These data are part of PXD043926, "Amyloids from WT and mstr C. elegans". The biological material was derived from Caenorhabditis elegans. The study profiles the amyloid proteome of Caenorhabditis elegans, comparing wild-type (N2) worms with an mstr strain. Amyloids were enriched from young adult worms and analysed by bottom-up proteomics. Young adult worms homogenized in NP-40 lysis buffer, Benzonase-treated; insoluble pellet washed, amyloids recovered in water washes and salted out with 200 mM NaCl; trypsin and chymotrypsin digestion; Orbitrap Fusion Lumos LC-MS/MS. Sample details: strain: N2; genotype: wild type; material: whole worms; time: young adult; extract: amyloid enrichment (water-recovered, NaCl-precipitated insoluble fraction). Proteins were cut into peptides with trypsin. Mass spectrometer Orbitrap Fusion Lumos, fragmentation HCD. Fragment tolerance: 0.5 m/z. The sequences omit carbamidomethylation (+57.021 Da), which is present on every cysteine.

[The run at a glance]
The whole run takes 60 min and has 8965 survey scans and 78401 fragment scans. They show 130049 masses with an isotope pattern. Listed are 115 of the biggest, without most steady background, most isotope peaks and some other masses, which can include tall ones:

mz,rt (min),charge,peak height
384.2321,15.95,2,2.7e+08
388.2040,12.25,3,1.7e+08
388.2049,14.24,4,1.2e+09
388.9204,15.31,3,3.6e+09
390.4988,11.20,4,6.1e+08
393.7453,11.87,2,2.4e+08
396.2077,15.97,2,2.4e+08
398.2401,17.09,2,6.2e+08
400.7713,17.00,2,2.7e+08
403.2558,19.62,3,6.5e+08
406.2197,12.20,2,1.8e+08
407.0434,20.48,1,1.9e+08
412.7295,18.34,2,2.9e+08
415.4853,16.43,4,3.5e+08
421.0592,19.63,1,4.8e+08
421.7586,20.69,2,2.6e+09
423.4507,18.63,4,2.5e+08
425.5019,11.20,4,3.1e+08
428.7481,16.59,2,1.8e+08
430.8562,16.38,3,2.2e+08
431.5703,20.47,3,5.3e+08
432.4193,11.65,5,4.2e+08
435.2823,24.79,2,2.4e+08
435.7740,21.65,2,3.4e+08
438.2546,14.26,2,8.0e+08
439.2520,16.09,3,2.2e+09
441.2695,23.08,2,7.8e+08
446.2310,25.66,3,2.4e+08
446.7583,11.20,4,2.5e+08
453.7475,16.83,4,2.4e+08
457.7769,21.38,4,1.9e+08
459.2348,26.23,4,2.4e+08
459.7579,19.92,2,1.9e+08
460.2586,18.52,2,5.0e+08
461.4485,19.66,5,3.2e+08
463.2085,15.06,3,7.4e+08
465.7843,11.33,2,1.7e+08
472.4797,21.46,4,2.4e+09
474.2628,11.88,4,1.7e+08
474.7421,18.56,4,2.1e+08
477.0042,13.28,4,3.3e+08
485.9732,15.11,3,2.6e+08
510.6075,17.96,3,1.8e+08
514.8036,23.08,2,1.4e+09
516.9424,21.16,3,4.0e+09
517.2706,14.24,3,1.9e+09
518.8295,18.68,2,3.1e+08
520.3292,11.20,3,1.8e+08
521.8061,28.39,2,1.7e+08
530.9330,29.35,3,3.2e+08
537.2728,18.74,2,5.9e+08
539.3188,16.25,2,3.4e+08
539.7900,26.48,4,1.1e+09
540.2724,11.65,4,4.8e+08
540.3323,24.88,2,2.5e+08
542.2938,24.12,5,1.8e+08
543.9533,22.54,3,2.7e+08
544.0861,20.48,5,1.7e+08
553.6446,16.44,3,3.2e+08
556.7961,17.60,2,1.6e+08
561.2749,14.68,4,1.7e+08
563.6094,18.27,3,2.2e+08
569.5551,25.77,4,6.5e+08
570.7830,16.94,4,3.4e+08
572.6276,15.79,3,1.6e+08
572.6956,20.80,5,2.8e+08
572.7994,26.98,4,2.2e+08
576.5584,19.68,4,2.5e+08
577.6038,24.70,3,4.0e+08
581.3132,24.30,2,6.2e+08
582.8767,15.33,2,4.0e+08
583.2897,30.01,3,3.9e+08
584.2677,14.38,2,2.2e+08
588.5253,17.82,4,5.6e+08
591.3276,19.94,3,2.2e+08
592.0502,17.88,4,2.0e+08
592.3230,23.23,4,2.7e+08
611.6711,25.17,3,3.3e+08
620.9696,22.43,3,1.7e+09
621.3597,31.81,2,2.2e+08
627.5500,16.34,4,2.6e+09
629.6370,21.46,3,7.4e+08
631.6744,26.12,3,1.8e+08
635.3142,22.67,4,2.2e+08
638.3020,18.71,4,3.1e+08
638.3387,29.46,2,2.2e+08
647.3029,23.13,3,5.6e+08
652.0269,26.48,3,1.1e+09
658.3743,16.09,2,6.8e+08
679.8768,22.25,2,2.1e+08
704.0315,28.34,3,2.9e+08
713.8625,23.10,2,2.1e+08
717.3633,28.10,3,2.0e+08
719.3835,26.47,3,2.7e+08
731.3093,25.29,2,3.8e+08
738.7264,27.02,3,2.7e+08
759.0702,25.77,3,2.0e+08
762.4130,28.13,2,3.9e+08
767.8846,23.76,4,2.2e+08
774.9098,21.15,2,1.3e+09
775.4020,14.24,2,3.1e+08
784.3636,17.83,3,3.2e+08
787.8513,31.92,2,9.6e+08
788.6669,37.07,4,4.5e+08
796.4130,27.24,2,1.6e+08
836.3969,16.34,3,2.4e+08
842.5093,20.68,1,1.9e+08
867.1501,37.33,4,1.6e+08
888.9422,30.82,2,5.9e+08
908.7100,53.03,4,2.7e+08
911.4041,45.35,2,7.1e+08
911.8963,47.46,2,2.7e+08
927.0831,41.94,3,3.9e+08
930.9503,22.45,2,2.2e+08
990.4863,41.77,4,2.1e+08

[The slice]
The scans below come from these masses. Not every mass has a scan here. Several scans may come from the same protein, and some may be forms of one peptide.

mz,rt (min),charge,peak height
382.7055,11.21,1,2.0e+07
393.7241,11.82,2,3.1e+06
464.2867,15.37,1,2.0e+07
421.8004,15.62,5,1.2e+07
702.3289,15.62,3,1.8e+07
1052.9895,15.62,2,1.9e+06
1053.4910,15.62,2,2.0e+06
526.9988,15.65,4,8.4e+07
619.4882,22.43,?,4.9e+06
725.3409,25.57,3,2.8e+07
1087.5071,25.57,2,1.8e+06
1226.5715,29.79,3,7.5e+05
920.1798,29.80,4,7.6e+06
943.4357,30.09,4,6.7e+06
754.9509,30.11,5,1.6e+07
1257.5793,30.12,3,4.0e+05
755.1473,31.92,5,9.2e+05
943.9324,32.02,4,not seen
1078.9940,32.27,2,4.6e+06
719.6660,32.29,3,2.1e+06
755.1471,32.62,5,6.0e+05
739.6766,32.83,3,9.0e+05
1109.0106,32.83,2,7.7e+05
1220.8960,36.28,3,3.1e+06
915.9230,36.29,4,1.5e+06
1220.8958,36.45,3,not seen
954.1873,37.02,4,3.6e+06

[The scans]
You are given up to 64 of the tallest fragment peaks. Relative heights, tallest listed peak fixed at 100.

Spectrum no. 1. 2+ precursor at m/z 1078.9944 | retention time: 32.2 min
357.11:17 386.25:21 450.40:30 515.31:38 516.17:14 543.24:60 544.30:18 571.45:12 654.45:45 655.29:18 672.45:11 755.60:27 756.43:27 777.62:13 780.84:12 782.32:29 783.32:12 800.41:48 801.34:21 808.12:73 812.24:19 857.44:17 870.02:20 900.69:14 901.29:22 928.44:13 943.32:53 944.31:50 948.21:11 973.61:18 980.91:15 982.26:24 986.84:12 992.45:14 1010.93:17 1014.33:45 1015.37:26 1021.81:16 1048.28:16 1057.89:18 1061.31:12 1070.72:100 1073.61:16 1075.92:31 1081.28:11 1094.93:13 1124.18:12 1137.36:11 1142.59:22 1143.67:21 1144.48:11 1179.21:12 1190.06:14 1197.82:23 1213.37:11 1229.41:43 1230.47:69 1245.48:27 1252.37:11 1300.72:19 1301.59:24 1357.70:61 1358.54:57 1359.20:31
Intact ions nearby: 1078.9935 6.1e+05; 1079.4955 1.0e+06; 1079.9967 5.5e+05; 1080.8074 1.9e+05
Putative peptide: (-17.03)-QTSGWKEGASQAGMTGFGAFR
Confidence: firm, 99%
Marked peaks:
mz,ion
357.11,b(4)
450.40,y(4)
515.31,a(5)
543.24,b(5)
544.30,b(5) isotope
654.45,y(6)
655.29,y(6) isotope
755.60,y(7)
782.32,b(7)-H2O
800.41,b(7)
801.34,b(7) isotope
808.12,y(16)++
857.44,b(8)
928.44,b(9)
943.32,y(9)
1014.33,y(10)
1142.59,y(11)
1229.41,y(12)
1300.72,y(13)
1357.70,y(14)
1358.54,y(14) isotope

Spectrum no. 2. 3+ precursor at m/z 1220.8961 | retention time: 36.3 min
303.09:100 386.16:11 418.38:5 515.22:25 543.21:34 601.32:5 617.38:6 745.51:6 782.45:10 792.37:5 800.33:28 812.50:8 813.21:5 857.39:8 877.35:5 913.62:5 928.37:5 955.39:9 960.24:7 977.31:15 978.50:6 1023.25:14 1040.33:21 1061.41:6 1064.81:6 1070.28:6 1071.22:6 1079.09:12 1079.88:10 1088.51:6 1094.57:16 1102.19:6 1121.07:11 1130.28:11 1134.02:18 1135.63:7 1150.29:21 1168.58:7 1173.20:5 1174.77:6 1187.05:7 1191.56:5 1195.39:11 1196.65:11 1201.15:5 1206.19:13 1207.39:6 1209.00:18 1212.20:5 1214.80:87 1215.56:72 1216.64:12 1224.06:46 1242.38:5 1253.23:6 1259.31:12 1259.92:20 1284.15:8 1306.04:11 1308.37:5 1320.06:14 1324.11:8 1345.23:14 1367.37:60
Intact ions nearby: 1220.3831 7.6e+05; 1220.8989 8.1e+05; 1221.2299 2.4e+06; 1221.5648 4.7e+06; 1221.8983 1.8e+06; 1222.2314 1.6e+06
Compared with scan 1, this peptide measures about 1503.69 Da heavier. The peaks in common include scan 1's b(5), b(7), b(8) and b(9).
Putative peptide: (-17.03)-QTSGWKEGASQAGMTGFGAFRNNTVAFMQAQDQR
Confidence: firm, 99%
Marked peaks:
mz,ion
303.09,y(2)
418.38,y(3)
515.22,a(5)
543.21,b(5)
617.38,y(5)
745.51,y(6)
782.45,b(7)-H2O
800.33,b(7)
857.39,b(8)
913.62,y(15)++
928.37,b(9)
977.31,y(17)++
1023.25,y(8)
1040.33,y(29)+++
1094.57,y(9)
1130.28,y(20)++
1150.29,y(32)+++
1195.39,y(21)++
1196.65,b(12)-H2O
1224.06,y(22)++
1259.92,y(23)++
1284.15,b(25)++
1320.06,b(26)++
1367.37,y(25)++

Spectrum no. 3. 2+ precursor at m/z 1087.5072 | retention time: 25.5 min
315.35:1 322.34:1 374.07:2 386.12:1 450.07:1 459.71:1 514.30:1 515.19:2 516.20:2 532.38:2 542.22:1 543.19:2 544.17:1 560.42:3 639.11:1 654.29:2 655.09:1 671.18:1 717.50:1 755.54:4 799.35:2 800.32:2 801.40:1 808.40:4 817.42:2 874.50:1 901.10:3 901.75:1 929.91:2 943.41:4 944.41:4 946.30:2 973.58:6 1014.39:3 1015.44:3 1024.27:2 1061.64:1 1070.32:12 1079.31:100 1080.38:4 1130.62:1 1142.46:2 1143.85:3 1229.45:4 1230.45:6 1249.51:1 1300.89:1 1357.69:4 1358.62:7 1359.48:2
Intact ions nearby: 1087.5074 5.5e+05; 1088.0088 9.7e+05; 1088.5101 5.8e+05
Compared with scan 1, the neutral mass is about 17.03 Da heavier. Shared peaks include that scan's y(6), y(7), y(9), y(12) and y(14). Shifted by that mass: scan 1's b(5) to 560.42.
Putative peptide: QTSGWKEGASQAGMTGFGAFR
Confidence: firm, 99%
Marked peaks:
mz,ion
543.19,b(5)-NH3
560.42,b(5)
654.29,y(6)
755.54,y(7)
799.35,b(7)-H2O
901.10,y(17)++
943.41,y(9)
1015.44,b(10)-NH3
1079.31,parent-NH3++
1229.45,y(12)
1357.69,y(14)

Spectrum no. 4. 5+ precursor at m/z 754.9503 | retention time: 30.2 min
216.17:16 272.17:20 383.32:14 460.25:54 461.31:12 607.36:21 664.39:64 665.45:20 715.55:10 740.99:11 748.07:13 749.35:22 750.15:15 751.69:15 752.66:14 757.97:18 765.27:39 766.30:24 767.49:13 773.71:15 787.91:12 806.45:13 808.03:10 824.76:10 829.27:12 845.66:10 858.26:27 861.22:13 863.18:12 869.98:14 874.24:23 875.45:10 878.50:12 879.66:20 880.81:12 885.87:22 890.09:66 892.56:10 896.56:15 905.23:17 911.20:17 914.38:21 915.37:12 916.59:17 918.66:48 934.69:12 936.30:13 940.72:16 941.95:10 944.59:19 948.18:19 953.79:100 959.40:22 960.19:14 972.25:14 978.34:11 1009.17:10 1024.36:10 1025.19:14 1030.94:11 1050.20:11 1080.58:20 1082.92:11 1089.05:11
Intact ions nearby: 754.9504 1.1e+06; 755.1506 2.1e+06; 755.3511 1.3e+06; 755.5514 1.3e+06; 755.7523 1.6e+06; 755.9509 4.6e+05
Putative peptide: TNDQDRDSQGFIHLQMGTNKFANQAGMTGFGMPR
Confidence: good, 90%
Marked peaks:
mz,ion
216.17,b(2)
272.17,y(2)
383.32,y(7)++
460.25,y(4)
461.31,y(4) isotope
607.36,y(5)
664.39,y(6)
665.45,y(6) isotope
751.69,parent-H2O^5
757.97,b(13)++
765.27,y(7)
766.30,y(7) isotope
878.50,b(15)++ or y(8)-H2O
896.56,y(8)
914.38,b(8)-H2O or y(17)++

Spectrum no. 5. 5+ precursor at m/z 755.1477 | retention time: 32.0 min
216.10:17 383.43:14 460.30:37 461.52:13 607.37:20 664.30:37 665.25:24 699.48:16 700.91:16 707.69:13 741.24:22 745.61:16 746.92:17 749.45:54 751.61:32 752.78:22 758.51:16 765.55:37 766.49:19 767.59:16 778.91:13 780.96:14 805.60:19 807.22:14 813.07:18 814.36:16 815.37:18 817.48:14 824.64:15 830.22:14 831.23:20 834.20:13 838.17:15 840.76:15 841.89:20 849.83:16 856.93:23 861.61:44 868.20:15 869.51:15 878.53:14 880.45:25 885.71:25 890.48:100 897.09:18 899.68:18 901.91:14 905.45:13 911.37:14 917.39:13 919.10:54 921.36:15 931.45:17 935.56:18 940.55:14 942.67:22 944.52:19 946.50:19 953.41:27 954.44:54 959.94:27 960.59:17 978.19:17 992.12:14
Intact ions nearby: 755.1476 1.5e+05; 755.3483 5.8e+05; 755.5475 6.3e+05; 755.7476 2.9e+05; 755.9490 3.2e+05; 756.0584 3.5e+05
Putative peptide: TN(+0.98)DQDRDSQGFIHLQMGTNKFANQAGMTGFGMPR
Confidence: speculative, 20%
Other contenders: TNDQDRDSQGFIHLQMGTNKFAN(+0.98)QAGMTGFGMPR [speculative, 15%]; TNDQDRDSQGFIHLQMGTN(+0.98)KFANQAGMTGFGMPR [speculative, 10%]; TNDQDRDSQGFIHLQ(+0.98)MGTNKFANQAGMTGFGMPR [speculative, 10%]; other [tentative, 45%]
Too few site-determining ions to place the modification firmly.
Marked peaks (top candidate):
mz,ion
383.43,y(7)++
460.30,y(4)
607.37,y(5)
664.30,y(6)
751.61,parent-H2O^5
758.51,b(13)++
765.55,y(7)
766.49,y(7) isotope
944.52,b(16)++
953.41,y(9)

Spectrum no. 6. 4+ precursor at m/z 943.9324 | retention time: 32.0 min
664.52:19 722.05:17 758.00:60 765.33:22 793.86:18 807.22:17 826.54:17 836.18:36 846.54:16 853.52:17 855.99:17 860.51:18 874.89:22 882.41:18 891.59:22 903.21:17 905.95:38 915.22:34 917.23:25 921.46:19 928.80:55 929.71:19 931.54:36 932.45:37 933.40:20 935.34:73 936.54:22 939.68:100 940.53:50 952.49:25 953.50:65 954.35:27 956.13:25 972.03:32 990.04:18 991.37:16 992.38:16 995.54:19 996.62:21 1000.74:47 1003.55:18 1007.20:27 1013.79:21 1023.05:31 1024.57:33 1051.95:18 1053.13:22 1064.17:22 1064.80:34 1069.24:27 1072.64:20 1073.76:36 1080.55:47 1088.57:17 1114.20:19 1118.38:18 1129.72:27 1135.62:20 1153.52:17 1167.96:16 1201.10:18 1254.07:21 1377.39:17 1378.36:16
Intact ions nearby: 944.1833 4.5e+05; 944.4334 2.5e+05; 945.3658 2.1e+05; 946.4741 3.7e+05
Putative peptide: TNDQDRDSQGFIHLQMGTN(+0.98)KFANQAGMTGFGMPR as its M+1 isotope
Confidence: tentative, 40%
Other contenders: TN(+0.98)DQDRDSQGFIHLQMGTNKFANQAGMTGFGMPR as its M+1 isotope [speculative, 20%]; TNDQDRDSQGFIHLQMGTNKFAN(+0.98)QAGMTGFGMPR as its M+1 isotope [speculative, 10%]; other [speculative, 30%]
Marked peaks (top candidate):
mz,ion
664.52,y(6)
758.00,b(13)++
765.33,y(7)
836.18,b(22)+++
915.22,y(17)++
932.45,b(8)
933.40,b(8) isotope
953.50,y(9)
954.35,y(9) isotope
1023.05,b(18)++
1024.57,y(10)
1080.55,b(19)++
1129.72,y(21)++
1135.62,b(20)-H2O++ or y(11)-NH3

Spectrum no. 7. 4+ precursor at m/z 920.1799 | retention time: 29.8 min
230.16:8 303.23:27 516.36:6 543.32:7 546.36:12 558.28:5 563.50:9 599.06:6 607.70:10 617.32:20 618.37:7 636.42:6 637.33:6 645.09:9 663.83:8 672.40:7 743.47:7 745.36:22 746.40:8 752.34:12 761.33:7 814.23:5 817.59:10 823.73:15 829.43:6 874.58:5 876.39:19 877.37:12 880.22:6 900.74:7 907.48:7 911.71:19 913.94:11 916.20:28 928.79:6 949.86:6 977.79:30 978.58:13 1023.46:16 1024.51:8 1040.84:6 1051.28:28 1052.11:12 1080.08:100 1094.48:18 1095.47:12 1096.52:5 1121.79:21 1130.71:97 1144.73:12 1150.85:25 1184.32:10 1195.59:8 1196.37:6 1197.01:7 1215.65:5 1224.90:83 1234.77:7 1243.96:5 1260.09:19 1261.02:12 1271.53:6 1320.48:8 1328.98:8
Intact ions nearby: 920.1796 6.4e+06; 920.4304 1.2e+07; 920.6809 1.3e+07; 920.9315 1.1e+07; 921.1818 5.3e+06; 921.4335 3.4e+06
Against scan 2, the neutral mass is about 17.02 Da heavier. The peaks in common include scan 2's y(2), y(5), y(6), y(8), y(9), y(17)++ and y(21)++.
Putative peptide: QTSGWKEGASQAGMTGFGAFRNNTVAFMQAQDQR
Confidence: firm, 99%
Marked peaks:
mz,ion
230.16,b(2)
303.23,y(2)
546.36,y(4)
617.32,y(5)
618.37,y(5) isotope
645.09,b(13)++
745.36,y(6)
746.40,y(6) isotope
876.39,y(7)
877.37,y(7) isotope
911.71,y(25)+++
977.79,y(17)++
1023.46,y(8)
1024.51,y(8) isotope
1051.28,y(18)++
1094.48,y(9)
1095.47,y(9) isotope
1195.59,y(21)++
1271.53,b(13)-NH3

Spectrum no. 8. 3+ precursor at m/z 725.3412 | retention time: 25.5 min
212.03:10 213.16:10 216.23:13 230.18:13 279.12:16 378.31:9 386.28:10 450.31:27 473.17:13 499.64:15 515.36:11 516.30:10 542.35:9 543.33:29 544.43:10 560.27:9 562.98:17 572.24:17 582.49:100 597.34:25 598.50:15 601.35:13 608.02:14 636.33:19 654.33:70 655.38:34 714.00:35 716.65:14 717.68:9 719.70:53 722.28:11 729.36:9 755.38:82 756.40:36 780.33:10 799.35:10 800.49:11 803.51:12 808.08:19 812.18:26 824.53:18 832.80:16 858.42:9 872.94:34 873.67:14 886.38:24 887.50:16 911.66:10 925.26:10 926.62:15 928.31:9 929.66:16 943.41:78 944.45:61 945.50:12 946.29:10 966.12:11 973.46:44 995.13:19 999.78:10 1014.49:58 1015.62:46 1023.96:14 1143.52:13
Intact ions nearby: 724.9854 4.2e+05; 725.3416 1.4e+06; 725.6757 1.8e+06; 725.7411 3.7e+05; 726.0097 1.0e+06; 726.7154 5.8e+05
Same neutral mass as scan 3, in a different charge state and at about the same time. The peaks in common include that scan's b(5), y(6), y(7) and y(9).
Putative peptide: QTSGWKEGASQAGMTGFGAFR
Confidence: firm, 99%
Marked peaks:
mz,ion
230.18,b(2)
378.31,y(7)++
450.31,y(4)
560.27,b(5)
597.34,y(5)
654.33,y(6)
655.38,y(6) isotope
719.70,parent-H2O+++
755.38,y(7)
756.40,y(7) isotope
780.33,b(16)-H2O++
808.08,y(16)++
886.38,y(8)
887.50,y(8) isotope
929.66,y(18)++
943.41,y(9)
1014.49,y(10)
1015.62,y(10) isotope
1023.96,y(20)++

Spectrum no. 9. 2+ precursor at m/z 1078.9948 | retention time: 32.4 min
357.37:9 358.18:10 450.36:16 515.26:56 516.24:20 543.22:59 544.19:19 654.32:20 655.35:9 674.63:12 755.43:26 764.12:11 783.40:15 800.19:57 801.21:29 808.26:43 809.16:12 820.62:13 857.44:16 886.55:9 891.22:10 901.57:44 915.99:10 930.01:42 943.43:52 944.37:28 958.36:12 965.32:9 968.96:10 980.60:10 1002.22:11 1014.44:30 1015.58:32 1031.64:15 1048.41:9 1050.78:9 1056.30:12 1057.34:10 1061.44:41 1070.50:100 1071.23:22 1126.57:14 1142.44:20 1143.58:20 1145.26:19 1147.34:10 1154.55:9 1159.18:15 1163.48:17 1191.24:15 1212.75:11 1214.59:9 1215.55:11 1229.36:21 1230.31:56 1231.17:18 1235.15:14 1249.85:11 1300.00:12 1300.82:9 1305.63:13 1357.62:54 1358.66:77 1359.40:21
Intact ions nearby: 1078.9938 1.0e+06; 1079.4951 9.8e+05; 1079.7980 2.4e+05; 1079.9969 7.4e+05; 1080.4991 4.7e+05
Same precursor as scan 1 and at about the same time. The peaks in common include scan 1's b(8), y(4), y(7), y(9), y(10), y(11), y(14) and y(16)++.
Putative peptide: (-17.03)-QTSGWKEGASQAGMTGFGAFR
Confidence: firm, 99%
Marked peaks:
mz,ion
357.37,b(4)
450.36,y(4)
515.26,a(5)
543.22,b(5)
544.19,b(5) isotope
654.32,y(6) or b(6)-NH3
755.43,y(7)
783.40,b(7)-NH3
800.19,b(7)
801.21,b(7) isotope
808.26,y(16)++
857.44,b(8)
886.55,y(8)
943.43,y(9)
944.37,y(9) isotope
1014.44,y(10)
1015.58,b(10)
1142.44,y(11)
1214.59,b(12)
1357.62,y(14)

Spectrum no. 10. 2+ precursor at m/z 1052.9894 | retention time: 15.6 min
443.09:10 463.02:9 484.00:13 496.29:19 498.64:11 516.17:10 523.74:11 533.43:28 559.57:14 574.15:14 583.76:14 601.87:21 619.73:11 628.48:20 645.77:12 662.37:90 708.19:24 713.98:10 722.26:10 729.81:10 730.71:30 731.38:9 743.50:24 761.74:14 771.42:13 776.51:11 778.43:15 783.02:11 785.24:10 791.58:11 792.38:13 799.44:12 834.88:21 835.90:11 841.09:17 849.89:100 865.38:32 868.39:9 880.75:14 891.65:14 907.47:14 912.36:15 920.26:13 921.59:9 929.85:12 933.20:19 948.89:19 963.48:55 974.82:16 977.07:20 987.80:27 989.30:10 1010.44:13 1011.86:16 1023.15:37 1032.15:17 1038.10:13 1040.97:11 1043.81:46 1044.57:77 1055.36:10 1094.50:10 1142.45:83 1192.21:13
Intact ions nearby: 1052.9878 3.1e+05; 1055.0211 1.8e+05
Putative peptide: YKDEVRGDMPHDEGTLSR
Confidence: firm, 99%
Marked peaks:
mz,ion
533.43,y(5)
662.37,y(6)
791.58,b(6)
849.89,y(15)++
907.47,y(16)++
963.48,b(8)
1043.81,parent-H2O++
1094.50,b(9)
1142.45,y(10)

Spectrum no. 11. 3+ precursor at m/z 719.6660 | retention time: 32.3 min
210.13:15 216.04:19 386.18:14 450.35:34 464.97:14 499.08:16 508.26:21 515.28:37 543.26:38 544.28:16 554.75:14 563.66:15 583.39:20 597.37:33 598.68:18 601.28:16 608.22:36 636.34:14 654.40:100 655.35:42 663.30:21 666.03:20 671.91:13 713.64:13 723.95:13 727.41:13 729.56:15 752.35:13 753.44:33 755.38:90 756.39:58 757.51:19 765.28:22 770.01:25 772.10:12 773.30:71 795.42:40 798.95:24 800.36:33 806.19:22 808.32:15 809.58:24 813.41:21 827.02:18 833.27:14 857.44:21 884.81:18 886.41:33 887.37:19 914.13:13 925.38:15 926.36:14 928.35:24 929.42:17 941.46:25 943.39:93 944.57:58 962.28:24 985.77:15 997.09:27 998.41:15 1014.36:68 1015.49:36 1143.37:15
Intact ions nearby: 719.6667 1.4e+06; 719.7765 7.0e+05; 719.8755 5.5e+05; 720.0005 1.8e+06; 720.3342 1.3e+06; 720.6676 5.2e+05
Same neutral mass as scan 9, at another charge and at about the same time. Recurring here: scan 9's b(7), b(8), y(4), y(7), y(8), y(9), y(10) and y(16)++.
Putative peptide: (-17.03)-QTSGWKEGASQAGMTGFGAFR
Confidence: firm, 99%
Marked peaks:
mz,ion
450.35,y(4)
464.97,b(9)++
543.26,b(5)
544.28,b(5) isotope
597.37,y(5)
601.28,y(17)+++
608.22,b(12)++
636.34,b(13)++ or y(6)-H2O
654.40,y(6)
655.35,y(6) isotope
752.35,b(15)++
755.38,y(7)
800.36,b(7)
808.32,y(16)++
857.44,b(8)
886.41,y(8)
887.37,y(8) isotope
925.38,y(9)-H2O
928.35,b(9)
943.39,y(9)
944.57,y(9) isotope
1014.36,y(10)
1143.37,b(11)

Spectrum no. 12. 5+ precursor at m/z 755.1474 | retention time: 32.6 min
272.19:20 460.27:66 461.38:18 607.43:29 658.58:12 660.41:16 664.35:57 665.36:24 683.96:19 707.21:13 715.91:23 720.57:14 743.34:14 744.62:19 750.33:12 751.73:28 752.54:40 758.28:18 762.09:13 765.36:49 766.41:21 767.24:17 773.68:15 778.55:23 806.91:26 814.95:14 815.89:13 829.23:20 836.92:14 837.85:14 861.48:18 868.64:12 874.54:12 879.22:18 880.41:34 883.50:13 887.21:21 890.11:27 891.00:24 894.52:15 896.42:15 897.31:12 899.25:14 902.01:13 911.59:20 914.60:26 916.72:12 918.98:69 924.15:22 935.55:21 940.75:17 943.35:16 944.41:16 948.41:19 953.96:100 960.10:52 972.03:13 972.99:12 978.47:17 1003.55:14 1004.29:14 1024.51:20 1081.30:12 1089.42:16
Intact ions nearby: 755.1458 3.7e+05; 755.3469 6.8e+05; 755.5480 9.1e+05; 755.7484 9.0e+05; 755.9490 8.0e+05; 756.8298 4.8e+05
Against scan 4, this peptide measures about 0.99 Da heavier. Recurring here: that scan's y(2), y(4), y(5), y(6), y(7) and y(8).
Putative peptide: TN(+0.98)DQDRDSQGFIHLQMGTNKFANQAGMTGFGMPR
Confidence: tentative, 55%
Other contenders: TNDQDRDSQ(+0.98)GFIHLQMGTNKFANQAGMTGFGMPR [speculative, 10%]; TNDQ(+0.98)DRDSQGFIHLQMGTNKFANQAGMTGFGMPR [speculative, 10%]; TNDQDR(+0.98)DSQGFIHLQMGTNKFANQAGMTGFGMPR [speculative, 5%]; other [speculative, 20%]
Too few site-determining ions to place the modification firmly.
Marked peaks (top candidate):
mz,ion
272.19,y(2)
460.27,y(4)
461.38,y(4) isotope
607.43,y(5)
664.35,y(6)
665.36,y(6) isotope
751.73,parent-H2O^5
765.36,y(7)
766.41,y(7) isotope
814.95,b(14)++
896.42,y(8)
914.60,y(17)++
944.41,b(16)++
1024.51,y(10)

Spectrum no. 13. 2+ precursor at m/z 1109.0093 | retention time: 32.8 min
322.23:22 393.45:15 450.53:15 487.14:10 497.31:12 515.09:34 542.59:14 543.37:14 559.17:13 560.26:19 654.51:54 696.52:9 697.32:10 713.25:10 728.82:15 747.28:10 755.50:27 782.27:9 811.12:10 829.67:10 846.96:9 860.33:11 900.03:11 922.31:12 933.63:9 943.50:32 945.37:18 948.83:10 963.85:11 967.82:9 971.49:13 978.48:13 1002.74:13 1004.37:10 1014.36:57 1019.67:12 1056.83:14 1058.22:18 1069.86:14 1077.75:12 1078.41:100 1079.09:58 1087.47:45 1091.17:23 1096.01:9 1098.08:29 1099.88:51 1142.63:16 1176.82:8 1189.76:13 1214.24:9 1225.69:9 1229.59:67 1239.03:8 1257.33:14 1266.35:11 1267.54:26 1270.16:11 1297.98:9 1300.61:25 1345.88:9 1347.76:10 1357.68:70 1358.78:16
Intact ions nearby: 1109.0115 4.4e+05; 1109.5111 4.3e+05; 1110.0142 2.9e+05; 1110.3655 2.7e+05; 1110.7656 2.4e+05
Relative to scan 8, this peptide measures about 43.00 Da heavier. The peaks in common include scan 8's b(5), y(6), y(7), y(9) and y(10). Shifted by that mass, divided by the ion's charge: scan 8's y(16)++ to 829.67.
Putative peptide: QTSGWK(+43.01)EGASQAGMTGFGAFR
Confidence: good, 90%
Marked peaks:
mz,ion
322.23,y(2)
560.26,b(5)
654.51,y(6)
755.50,y(7)
829.67,y(16)++
860.33,b(7)
943.50,y(9)
971.49,b(9)-NH3
1014.36,y(10)
1099.88,parent-H2O++
1142.63,y(11)
1229.59,y(12)
1300.61,y(13)
1357.68,y(14)
1358.78,y(14) isotope

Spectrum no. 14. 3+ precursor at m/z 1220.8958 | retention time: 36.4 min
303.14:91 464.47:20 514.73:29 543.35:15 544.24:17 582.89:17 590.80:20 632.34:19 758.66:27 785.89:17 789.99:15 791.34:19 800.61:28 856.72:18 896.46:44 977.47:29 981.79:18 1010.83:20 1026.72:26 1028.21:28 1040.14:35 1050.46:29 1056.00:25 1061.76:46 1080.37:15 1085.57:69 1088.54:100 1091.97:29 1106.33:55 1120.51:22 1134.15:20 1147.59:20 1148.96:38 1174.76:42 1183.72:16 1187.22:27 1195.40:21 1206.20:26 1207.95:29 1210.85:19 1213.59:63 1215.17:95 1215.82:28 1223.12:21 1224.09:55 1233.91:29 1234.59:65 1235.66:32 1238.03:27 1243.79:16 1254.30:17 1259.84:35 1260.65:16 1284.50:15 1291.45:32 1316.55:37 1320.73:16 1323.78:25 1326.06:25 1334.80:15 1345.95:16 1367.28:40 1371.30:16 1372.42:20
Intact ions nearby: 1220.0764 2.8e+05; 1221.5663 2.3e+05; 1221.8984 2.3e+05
The same precursor as scan 2 and at about the same time. Shared peaks include that scan's b(5), b(25)++, y(2), y(17)++, y(22)++, y(23)++, y(25)++ and y(29)+++.
Putative peptide: (-17.03)-QTSGWKEGASQAGMTGFGAFRNNTVAFMQAQDQR
Confidence: good, 90%
Marked peaks:
mz,ion
303.14,y(2)
543.35,b(5)
789.99,b(23)+++
856.72,b(25)+++
977.47,y(17)++
1040.14,y(29)+++
1215.17,parent-H2O+++
1224.09,y(22)++
1234.59,b(24)++
1259.84,y(23)++
1284.50,b(25)++
1323.78,y(24)++
1367.28,y(25)++

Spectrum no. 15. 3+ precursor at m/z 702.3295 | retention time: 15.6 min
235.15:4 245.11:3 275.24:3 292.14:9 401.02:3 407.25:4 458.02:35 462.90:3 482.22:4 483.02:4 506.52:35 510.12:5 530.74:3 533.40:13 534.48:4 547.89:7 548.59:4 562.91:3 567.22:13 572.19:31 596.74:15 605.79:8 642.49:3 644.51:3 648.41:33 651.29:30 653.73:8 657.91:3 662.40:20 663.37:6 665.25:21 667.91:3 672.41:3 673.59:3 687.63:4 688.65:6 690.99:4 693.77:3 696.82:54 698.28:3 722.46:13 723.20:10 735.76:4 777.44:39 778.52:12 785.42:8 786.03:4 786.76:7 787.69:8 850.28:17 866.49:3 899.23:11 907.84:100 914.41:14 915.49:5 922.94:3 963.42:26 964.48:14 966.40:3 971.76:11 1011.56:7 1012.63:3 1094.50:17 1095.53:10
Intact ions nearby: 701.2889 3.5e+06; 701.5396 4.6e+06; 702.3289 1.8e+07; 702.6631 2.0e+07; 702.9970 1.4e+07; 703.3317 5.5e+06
The same neutral mass as scan 10, at another charge and at about the same time. Shared peaks include scan 10's b(8), b(9), y(5), y(6), y(15)++ and y(16)++.
Putative peptide: YKDEVRGDMPHDEGTLSR
Confidence: firm, 99%
Marked peaks:
mz,ion
245.11,y(2)-NH3
275.24,b(2)-NH3
292.14,b(2)
407.25,b(3)
458.02,y(8)++
506.52,y(9)++
533.40,y(5)
534.48,y(5) isotope
547.89,b(9)++
567.22,y(15)+++
572.19,y(10)++
596.74,b(10)++
648.41,y(17)+++
657.91,y(12)++
662.40,y(6)
663.37,y(6) isotope
665.25,b(11)++
722.46,b(12)++
735.76,y(13)++
777.44,y(7)
778.52,y(7) isotope
785.42,y(14)++
786.76,b(13)++
850.28,y(15)++
907.84,y(16)++
914.41,y(8)
915.49,y(8) isotope
963.42,b(8)
964.48,b(8) isotope
971.76,y(17)++
1011.56,y(9)
1012.63,y(9) isotope
1094.50,b(9)
1095.53,b(9) isotope

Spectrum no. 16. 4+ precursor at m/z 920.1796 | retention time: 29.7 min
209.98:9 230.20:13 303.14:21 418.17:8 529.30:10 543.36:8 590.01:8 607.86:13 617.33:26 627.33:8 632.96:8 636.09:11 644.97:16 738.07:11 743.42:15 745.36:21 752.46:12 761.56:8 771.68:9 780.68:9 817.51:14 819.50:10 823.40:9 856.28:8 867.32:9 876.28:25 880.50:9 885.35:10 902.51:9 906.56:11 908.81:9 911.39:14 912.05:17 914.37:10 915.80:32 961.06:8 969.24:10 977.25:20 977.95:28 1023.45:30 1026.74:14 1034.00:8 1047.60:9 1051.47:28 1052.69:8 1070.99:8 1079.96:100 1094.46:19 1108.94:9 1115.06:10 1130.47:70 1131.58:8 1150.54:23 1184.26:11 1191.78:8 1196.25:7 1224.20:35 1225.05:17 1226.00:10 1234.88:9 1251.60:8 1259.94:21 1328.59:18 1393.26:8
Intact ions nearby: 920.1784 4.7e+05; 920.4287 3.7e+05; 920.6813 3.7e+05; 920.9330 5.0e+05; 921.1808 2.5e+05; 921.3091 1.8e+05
The same precursor as scan 7 and at about the same time. The peaks in common include that scan's y(5), y(6), y(7), y(8), y(9), y(17)++, y(18)++ and y(25)+++.
Putative peptide: QTSGWKEGASQAGMTGFGAFRNNTVAFMQAQDQR
Confidence: firm, 99%
Marked peaks:
mz,ion
230.20,b(2)
303.14,y(2)
418.17,y(3)
543.36,b(5)-NH3
617.33,y(5)
644.97,b(13)++
745.36,y(6)
817.51,b(7)
876.28,y(7)
912.05,y(25)+++
915.80,parent-H2O++++
977.95,y(17)++
1023.45,y(8)
1051.47,y(18)++
1079.96,y(19)++
1094.46,y(9)
1130.47,y(20)++
1150.54,y(32)+++
1224.20,y(22)++
1259.94,y(23)++
1328.59,b(26)++

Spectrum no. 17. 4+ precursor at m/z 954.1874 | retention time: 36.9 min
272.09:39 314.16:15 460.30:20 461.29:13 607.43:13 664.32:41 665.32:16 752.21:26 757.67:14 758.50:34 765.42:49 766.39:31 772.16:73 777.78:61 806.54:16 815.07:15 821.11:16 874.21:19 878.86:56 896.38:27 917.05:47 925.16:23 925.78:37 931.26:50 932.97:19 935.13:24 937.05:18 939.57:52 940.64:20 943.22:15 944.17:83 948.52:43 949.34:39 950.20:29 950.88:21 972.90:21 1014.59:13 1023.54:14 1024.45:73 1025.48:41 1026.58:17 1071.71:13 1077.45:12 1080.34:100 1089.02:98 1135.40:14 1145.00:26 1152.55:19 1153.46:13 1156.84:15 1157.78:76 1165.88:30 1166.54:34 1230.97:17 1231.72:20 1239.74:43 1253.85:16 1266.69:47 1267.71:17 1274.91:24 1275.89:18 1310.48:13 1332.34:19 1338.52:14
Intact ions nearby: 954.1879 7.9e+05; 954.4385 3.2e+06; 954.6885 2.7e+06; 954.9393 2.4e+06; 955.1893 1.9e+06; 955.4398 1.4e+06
Putative peptide: TNDQDRDSQGFIHLQMGTNK(+43.01)FANQAGMTGFGMPR
Confidence: tentative, 40%
Other contenders: other [tentative, 60%]
Marked peaks:
mz,ion
272.09,y(2)
314.16,b(3)-NH3
460.30,y(4)
607.43,y(5)
664.32,y(6)
665.32,y(6) isotope
765.42,y(7)
766.39,y(7) isotope
878.86,b(15)++
896.38,y(8)
944.17,b(16)++
972.90,b(17)++
1024.45,y(10)
1025.48,y(10) isotope
1080.34,b(19)++
1135.40,y(11)-NH3
1152.55,y(11)
1153.46,y(11) isotope
1165.88,b(20)++
1266.69,y(12)
1267.71,y(12) isotope
1274.91,b(22)++

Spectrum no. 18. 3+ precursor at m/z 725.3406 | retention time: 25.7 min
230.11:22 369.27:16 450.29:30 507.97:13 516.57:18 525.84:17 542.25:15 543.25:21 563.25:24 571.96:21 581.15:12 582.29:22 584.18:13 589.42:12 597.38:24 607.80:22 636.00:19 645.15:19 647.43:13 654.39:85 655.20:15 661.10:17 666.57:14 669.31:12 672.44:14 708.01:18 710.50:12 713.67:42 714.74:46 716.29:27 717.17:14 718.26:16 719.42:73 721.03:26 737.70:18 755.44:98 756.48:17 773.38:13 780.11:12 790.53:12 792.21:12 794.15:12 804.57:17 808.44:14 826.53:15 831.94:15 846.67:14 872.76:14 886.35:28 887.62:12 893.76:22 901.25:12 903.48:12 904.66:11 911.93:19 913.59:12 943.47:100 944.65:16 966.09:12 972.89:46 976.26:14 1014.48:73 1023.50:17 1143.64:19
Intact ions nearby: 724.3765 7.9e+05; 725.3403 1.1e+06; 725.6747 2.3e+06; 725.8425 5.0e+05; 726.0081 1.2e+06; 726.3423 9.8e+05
Same neutral mass as scan 3, in a different charge state and at about the same time. Shared peaks include scan 3's y(6), y(7), y(9) and y(17)++.
Putative peptide: QTSGWKEGASQAGMTGFGAFR
Confidence: firm, 99%
Marked peaks:
mz,ion
230.11,b(2)
450.29,y(4)
507.97,y(10)++ or b(10)-H2O++
542.25,b(5)-H2O
543.25,b(5)-NH3
571.96,y(11)++ or b(11)-H2O++
581.15,b(11)++
597.38,y(5)
636.00,b(13)-H2O++
645.15,b(13)++
654.39,y(6)
655.20,y(6) isotope
710.50,b(14)++
719.42,parent-H2O+++
755.44,y(7)
756.48,y(7) isotope
886.35,y(8)
901.25,y(17)++
943.47,y(9)
944.65,y(9) isotope
972.89,y(19)++
1014.48,y(10)
1023.50,y(20)++

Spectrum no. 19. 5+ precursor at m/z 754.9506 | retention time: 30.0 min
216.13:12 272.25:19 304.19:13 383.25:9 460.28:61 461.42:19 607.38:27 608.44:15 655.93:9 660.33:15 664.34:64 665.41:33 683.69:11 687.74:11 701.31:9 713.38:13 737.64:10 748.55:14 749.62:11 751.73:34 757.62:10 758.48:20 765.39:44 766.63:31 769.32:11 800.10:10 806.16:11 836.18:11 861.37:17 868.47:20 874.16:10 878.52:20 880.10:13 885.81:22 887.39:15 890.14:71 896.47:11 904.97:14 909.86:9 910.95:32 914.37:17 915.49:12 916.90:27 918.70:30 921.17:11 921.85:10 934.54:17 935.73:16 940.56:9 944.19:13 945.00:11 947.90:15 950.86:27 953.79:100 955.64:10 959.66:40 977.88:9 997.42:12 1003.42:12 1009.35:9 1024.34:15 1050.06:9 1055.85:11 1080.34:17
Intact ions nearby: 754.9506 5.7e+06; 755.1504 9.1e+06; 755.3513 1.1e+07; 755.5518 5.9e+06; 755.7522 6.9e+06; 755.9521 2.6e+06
Same precursor as scan 4 and at about the same time. Shared peaks include that scan's b(2), y(2), y(4), y(5), y(6), y(7), y(7)++ and y(8).
Putative peptide: TNDQDRDSQGFIHLQMGTNKFANQAGMTGFGMPR
Confidence: firm, 99%
Marked peaks:
mz,ion
216.13,b(2)
272.25,y(2)
304.19,y(5)++
383.25,y(7)++
460.28,y(4)
461.42,y(4) isotope
607.38,y(5)
664.34,y(6)
665.41,y(6) isotope
713.38,b(6)-NH3
751.73,parent-H2O^5
765.39,y(7)
878.52,b(15)++ or y(8)-H2O
896.47,y(8)
914.37,b(8)-H2O or y(17)++
944.19,b(16)++
1080.34,b(19)++

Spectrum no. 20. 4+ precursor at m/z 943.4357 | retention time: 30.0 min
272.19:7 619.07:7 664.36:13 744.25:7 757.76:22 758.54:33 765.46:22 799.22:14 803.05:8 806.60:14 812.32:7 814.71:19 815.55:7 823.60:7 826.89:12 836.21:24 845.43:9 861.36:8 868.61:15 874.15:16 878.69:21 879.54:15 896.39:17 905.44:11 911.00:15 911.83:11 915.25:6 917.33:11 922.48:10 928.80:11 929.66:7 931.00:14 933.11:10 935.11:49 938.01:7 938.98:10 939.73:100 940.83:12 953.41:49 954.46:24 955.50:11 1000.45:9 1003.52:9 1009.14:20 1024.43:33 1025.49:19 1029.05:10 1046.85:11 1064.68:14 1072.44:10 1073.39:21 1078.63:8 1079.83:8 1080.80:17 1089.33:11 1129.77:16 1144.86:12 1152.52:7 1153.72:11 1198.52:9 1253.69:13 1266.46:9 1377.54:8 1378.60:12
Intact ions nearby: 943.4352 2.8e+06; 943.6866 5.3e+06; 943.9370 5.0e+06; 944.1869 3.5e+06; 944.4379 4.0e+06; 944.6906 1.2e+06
The same neutral mass as scan 4, in a different charge state and at about the same time. Shared peaks include scan 4's y(2), y(6), y(7) and y(8).
Putative peptide: TNDQDRDSQGFIHLQMGTNKFANQAGMTGFGMPR
Confidence: good, 90%
Marked peaks:
mz,ion
272.19,y(2)
664.36,y(6)
765.46,y(7)
812.32,b(21)+++
814.71,b(14)++
845.43,b(7)
878.69,b(15)++
896.39,y(8)
915.25,b(8)-NH3
938.98,parent-H2O++++
953.41,y(9)
954.46,y(9) isotope
1024.43,y(10)
1025.49,y(10) isotope
1072.44,y(20)++
1152.52,y(11)
1266.46,y(12)
1377.54,b(12)

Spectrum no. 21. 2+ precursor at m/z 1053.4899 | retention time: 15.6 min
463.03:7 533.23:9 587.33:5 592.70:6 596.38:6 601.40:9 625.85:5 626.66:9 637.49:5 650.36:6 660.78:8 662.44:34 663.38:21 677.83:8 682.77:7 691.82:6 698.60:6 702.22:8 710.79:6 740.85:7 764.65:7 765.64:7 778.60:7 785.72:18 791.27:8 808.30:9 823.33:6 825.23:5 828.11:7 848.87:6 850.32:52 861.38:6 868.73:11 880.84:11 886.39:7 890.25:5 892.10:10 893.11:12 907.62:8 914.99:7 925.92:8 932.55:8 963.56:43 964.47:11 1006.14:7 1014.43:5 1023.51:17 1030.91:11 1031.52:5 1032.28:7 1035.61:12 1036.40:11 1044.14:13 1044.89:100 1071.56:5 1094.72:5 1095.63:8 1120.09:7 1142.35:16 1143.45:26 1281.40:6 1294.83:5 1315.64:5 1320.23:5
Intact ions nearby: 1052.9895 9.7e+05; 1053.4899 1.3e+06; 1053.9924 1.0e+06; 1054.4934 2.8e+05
Putative peptide: YKDEVRGDMPHDEGTLSR as its M+1 isotope
Confidence: firm, 99%
Marked peaks:
mz,ion
533.23,y(5)
662.44,y(6)
785.72,y(14)++
791.27,b(6)
850.32,y(15)++
963.56,b(8)
964.47,b(8) isotope
1044.14,parent-H2O++
1044.89,parent-NH3++
1142.35,y(10)

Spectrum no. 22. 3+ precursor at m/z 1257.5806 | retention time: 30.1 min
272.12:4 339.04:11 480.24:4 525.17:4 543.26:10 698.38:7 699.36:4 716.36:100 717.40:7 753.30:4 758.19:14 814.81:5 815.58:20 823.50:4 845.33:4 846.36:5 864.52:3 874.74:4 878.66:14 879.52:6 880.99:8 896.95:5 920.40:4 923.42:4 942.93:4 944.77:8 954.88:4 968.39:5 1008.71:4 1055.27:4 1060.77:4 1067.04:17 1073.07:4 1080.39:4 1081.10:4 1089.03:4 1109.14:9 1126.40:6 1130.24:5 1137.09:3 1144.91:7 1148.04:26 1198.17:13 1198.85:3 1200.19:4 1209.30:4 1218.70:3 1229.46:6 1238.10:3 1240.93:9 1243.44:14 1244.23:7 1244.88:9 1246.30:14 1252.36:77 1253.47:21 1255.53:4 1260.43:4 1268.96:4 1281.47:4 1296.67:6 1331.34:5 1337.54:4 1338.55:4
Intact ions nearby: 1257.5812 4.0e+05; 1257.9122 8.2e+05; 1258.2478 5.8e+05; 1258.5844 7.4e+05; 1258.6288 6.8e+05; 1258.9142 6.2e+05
Same neutral mass as scan 20, at another charge and at about the same time. Recurring here: that scan's b(7), b(15)++ and y(2).
Putative peptide: TNDQDRDSQGFIHLQMGTNKFANQAGMTGFGMPR
Confidence: good, 90%
Marked peaks:
mz,ion
272.12,y(2)
758.19,b(13)++
845.33,b(7)
878.66,b(15)++
942.93,y(18)++
1337.54,y(13)

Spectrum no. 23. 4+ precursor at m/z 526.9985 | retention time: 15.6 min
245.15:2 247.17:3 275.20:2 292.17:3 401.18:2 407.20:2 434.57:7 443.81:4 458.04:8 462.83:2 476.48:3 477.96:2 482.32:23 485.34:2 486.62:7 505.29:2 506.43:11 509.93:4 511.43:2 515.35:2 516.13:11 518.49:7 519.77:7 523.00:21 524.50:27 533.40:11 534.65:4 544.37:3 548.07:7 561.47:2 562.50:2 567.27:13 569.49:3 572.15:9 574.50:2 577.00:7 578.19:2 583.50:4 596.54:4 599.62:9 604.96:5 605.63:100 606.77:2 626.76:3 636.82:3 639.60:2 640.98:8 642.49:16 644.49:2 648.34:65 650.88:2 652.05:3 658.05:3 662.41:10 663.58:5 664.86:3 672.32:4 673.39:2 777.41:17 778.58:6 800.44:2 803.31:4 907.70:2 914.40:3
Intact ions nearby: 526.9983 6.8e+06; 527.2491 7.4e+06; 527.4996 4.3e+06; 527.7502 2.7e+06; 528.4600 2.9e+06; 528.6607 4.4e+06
The same neutral mass as scan 15, at another charge and at about the same time. The peaks in common include that scan's y(6), y(7), y(8), y(9)++, y(10)++, y(12)++, y(15)+++ and y(17)+++.
Putative peptide: YKDEVRGDMPHDEGTLSR
Confidence: firm, 99%
Marked peaks:
mz,ion
275.20,b(2)-NH3
292.17,b(2)
482.32,b(8)++ or b(12)+++
506.43,y(9)++
515.35,y(5)-H2O
533.40,y(5)
567.27,y(15)+++
572.15,y(10)++
596.54,b(10)++
605.63,y(16)+++
648.34,y(17)+++
658.05,y(12)++
662.41,y(6)
663.58,y(6) isotope
664.86,b(11)++
777.41,y(7)
778.58,y(7) isotope
914.40,y(8)

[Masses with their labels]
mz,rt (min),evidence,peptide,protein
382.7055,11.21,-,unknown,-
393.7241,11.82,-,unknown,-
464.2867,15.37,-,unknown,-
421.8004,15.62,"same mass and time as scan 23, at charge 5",YKDEVRGDMPHDEGTLSR,clik-1
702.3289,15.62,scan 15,YKDEVRGDMPHDEGTLSR,clik-1
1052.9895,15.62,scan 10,YKDEVRGDMPHDEGTLSR,clik-1
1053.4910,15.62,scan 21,YKDEVRGDMPHDEGTLSR as its M+1 isotope,clik-1
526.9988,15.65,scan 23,YKDEVRGDMPHDEGTLSR,clik-1
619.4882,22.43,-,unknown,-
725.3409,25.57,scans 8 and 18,QTSGWKEGASQAGMTGFGAFR,clik-1
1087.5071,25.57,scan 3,QTSGWKEGASQAGMTGFGAFR,clik-1
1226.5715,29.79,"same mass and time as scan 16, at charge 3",QTSGWKEGASQAGMTGFGAFRNNTVAFMQAQDQR,clik-1
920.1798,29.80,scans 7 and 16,QTSGWKEGASQAGMTGFGAFRNNTVAFMQAQDQR,clik-1
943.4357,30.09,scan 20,TNDQDRDSQGFIHLQMGTNKFANQAGMTGFGMPR,clik-1
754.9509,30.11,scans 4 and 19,TNDQDRDSQGFIHLQMGTNKFANQAGMTGFGMPR,clik-1
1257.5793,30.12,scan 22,TNDQDRDSQGFIHLQMGTNKFANQAGMTGFGMPR,clik-1
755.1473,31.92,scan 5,TN(+0.98)DQDRDSQGFIHLQMGTNKFANQAGMTGFGMPR (only a guess),"clik-1, if the peptide is right"
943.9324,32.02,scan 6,TNDQDRDSQGFIHLQMGTN(+0.98)KFANQAGMTGFGMPR as its M+1 isotope (only a guess),"clik-1, if the peptide is right"
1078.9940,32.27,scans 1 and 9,(-17.03)-QTSGWKEGASQAGMTGFGAFR,clik-1
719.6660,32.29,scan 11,(-17.03)-QTSGWKEGASQAGMTGFGAFR,clik-1
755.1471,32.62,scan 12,TN(+0.98)DQDRDSQGFIHLQMGTNKFANQAGMTGFGMPR (uncertain),"clik-1, if the peptide is right"
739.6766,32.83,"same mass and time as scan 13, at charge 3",QTSGWK(+43.01)EGASQAGMTGFGAFR,clik-1
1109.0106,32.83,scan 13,QTSGWK(+43.01)EGASQAGMTGFGAFR,clik-1
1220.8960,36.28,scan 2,(-17.03)-QTSGWKEGASQAGMTGFGAFRNNTVAFMQAQDQR,clik-1
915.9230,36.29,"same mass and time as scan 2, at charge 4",(-17.03)-QTSGWKEGASQAGMTGFGAFRNNTVAFMQAQDQR,clik-1
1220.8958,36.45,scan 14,(-17.03)-QTSGWKEGASQAGMTGFGAFRNNTVAFMQAQDQR,clik-1
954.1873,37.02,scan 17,TNDQDRDSQGFIHLQMGTNK(+43.01)FANQAGMTGFGMPR (only a guess),"clik-1, if the peptide is right"

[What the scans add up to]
- Scans 1, 2, 3, 4, 7, 8, 9, 10, 11, 13, 14, 15, 16, 18, 19, 20, 21, 22 and 23: 4 peptides of Calponin-like protein OV9M (clik-1, Q23050). These scans cover residues 230-263 and 269-320 of its 406 residues. Scans 5, 6, 12 and 17 may belong here too.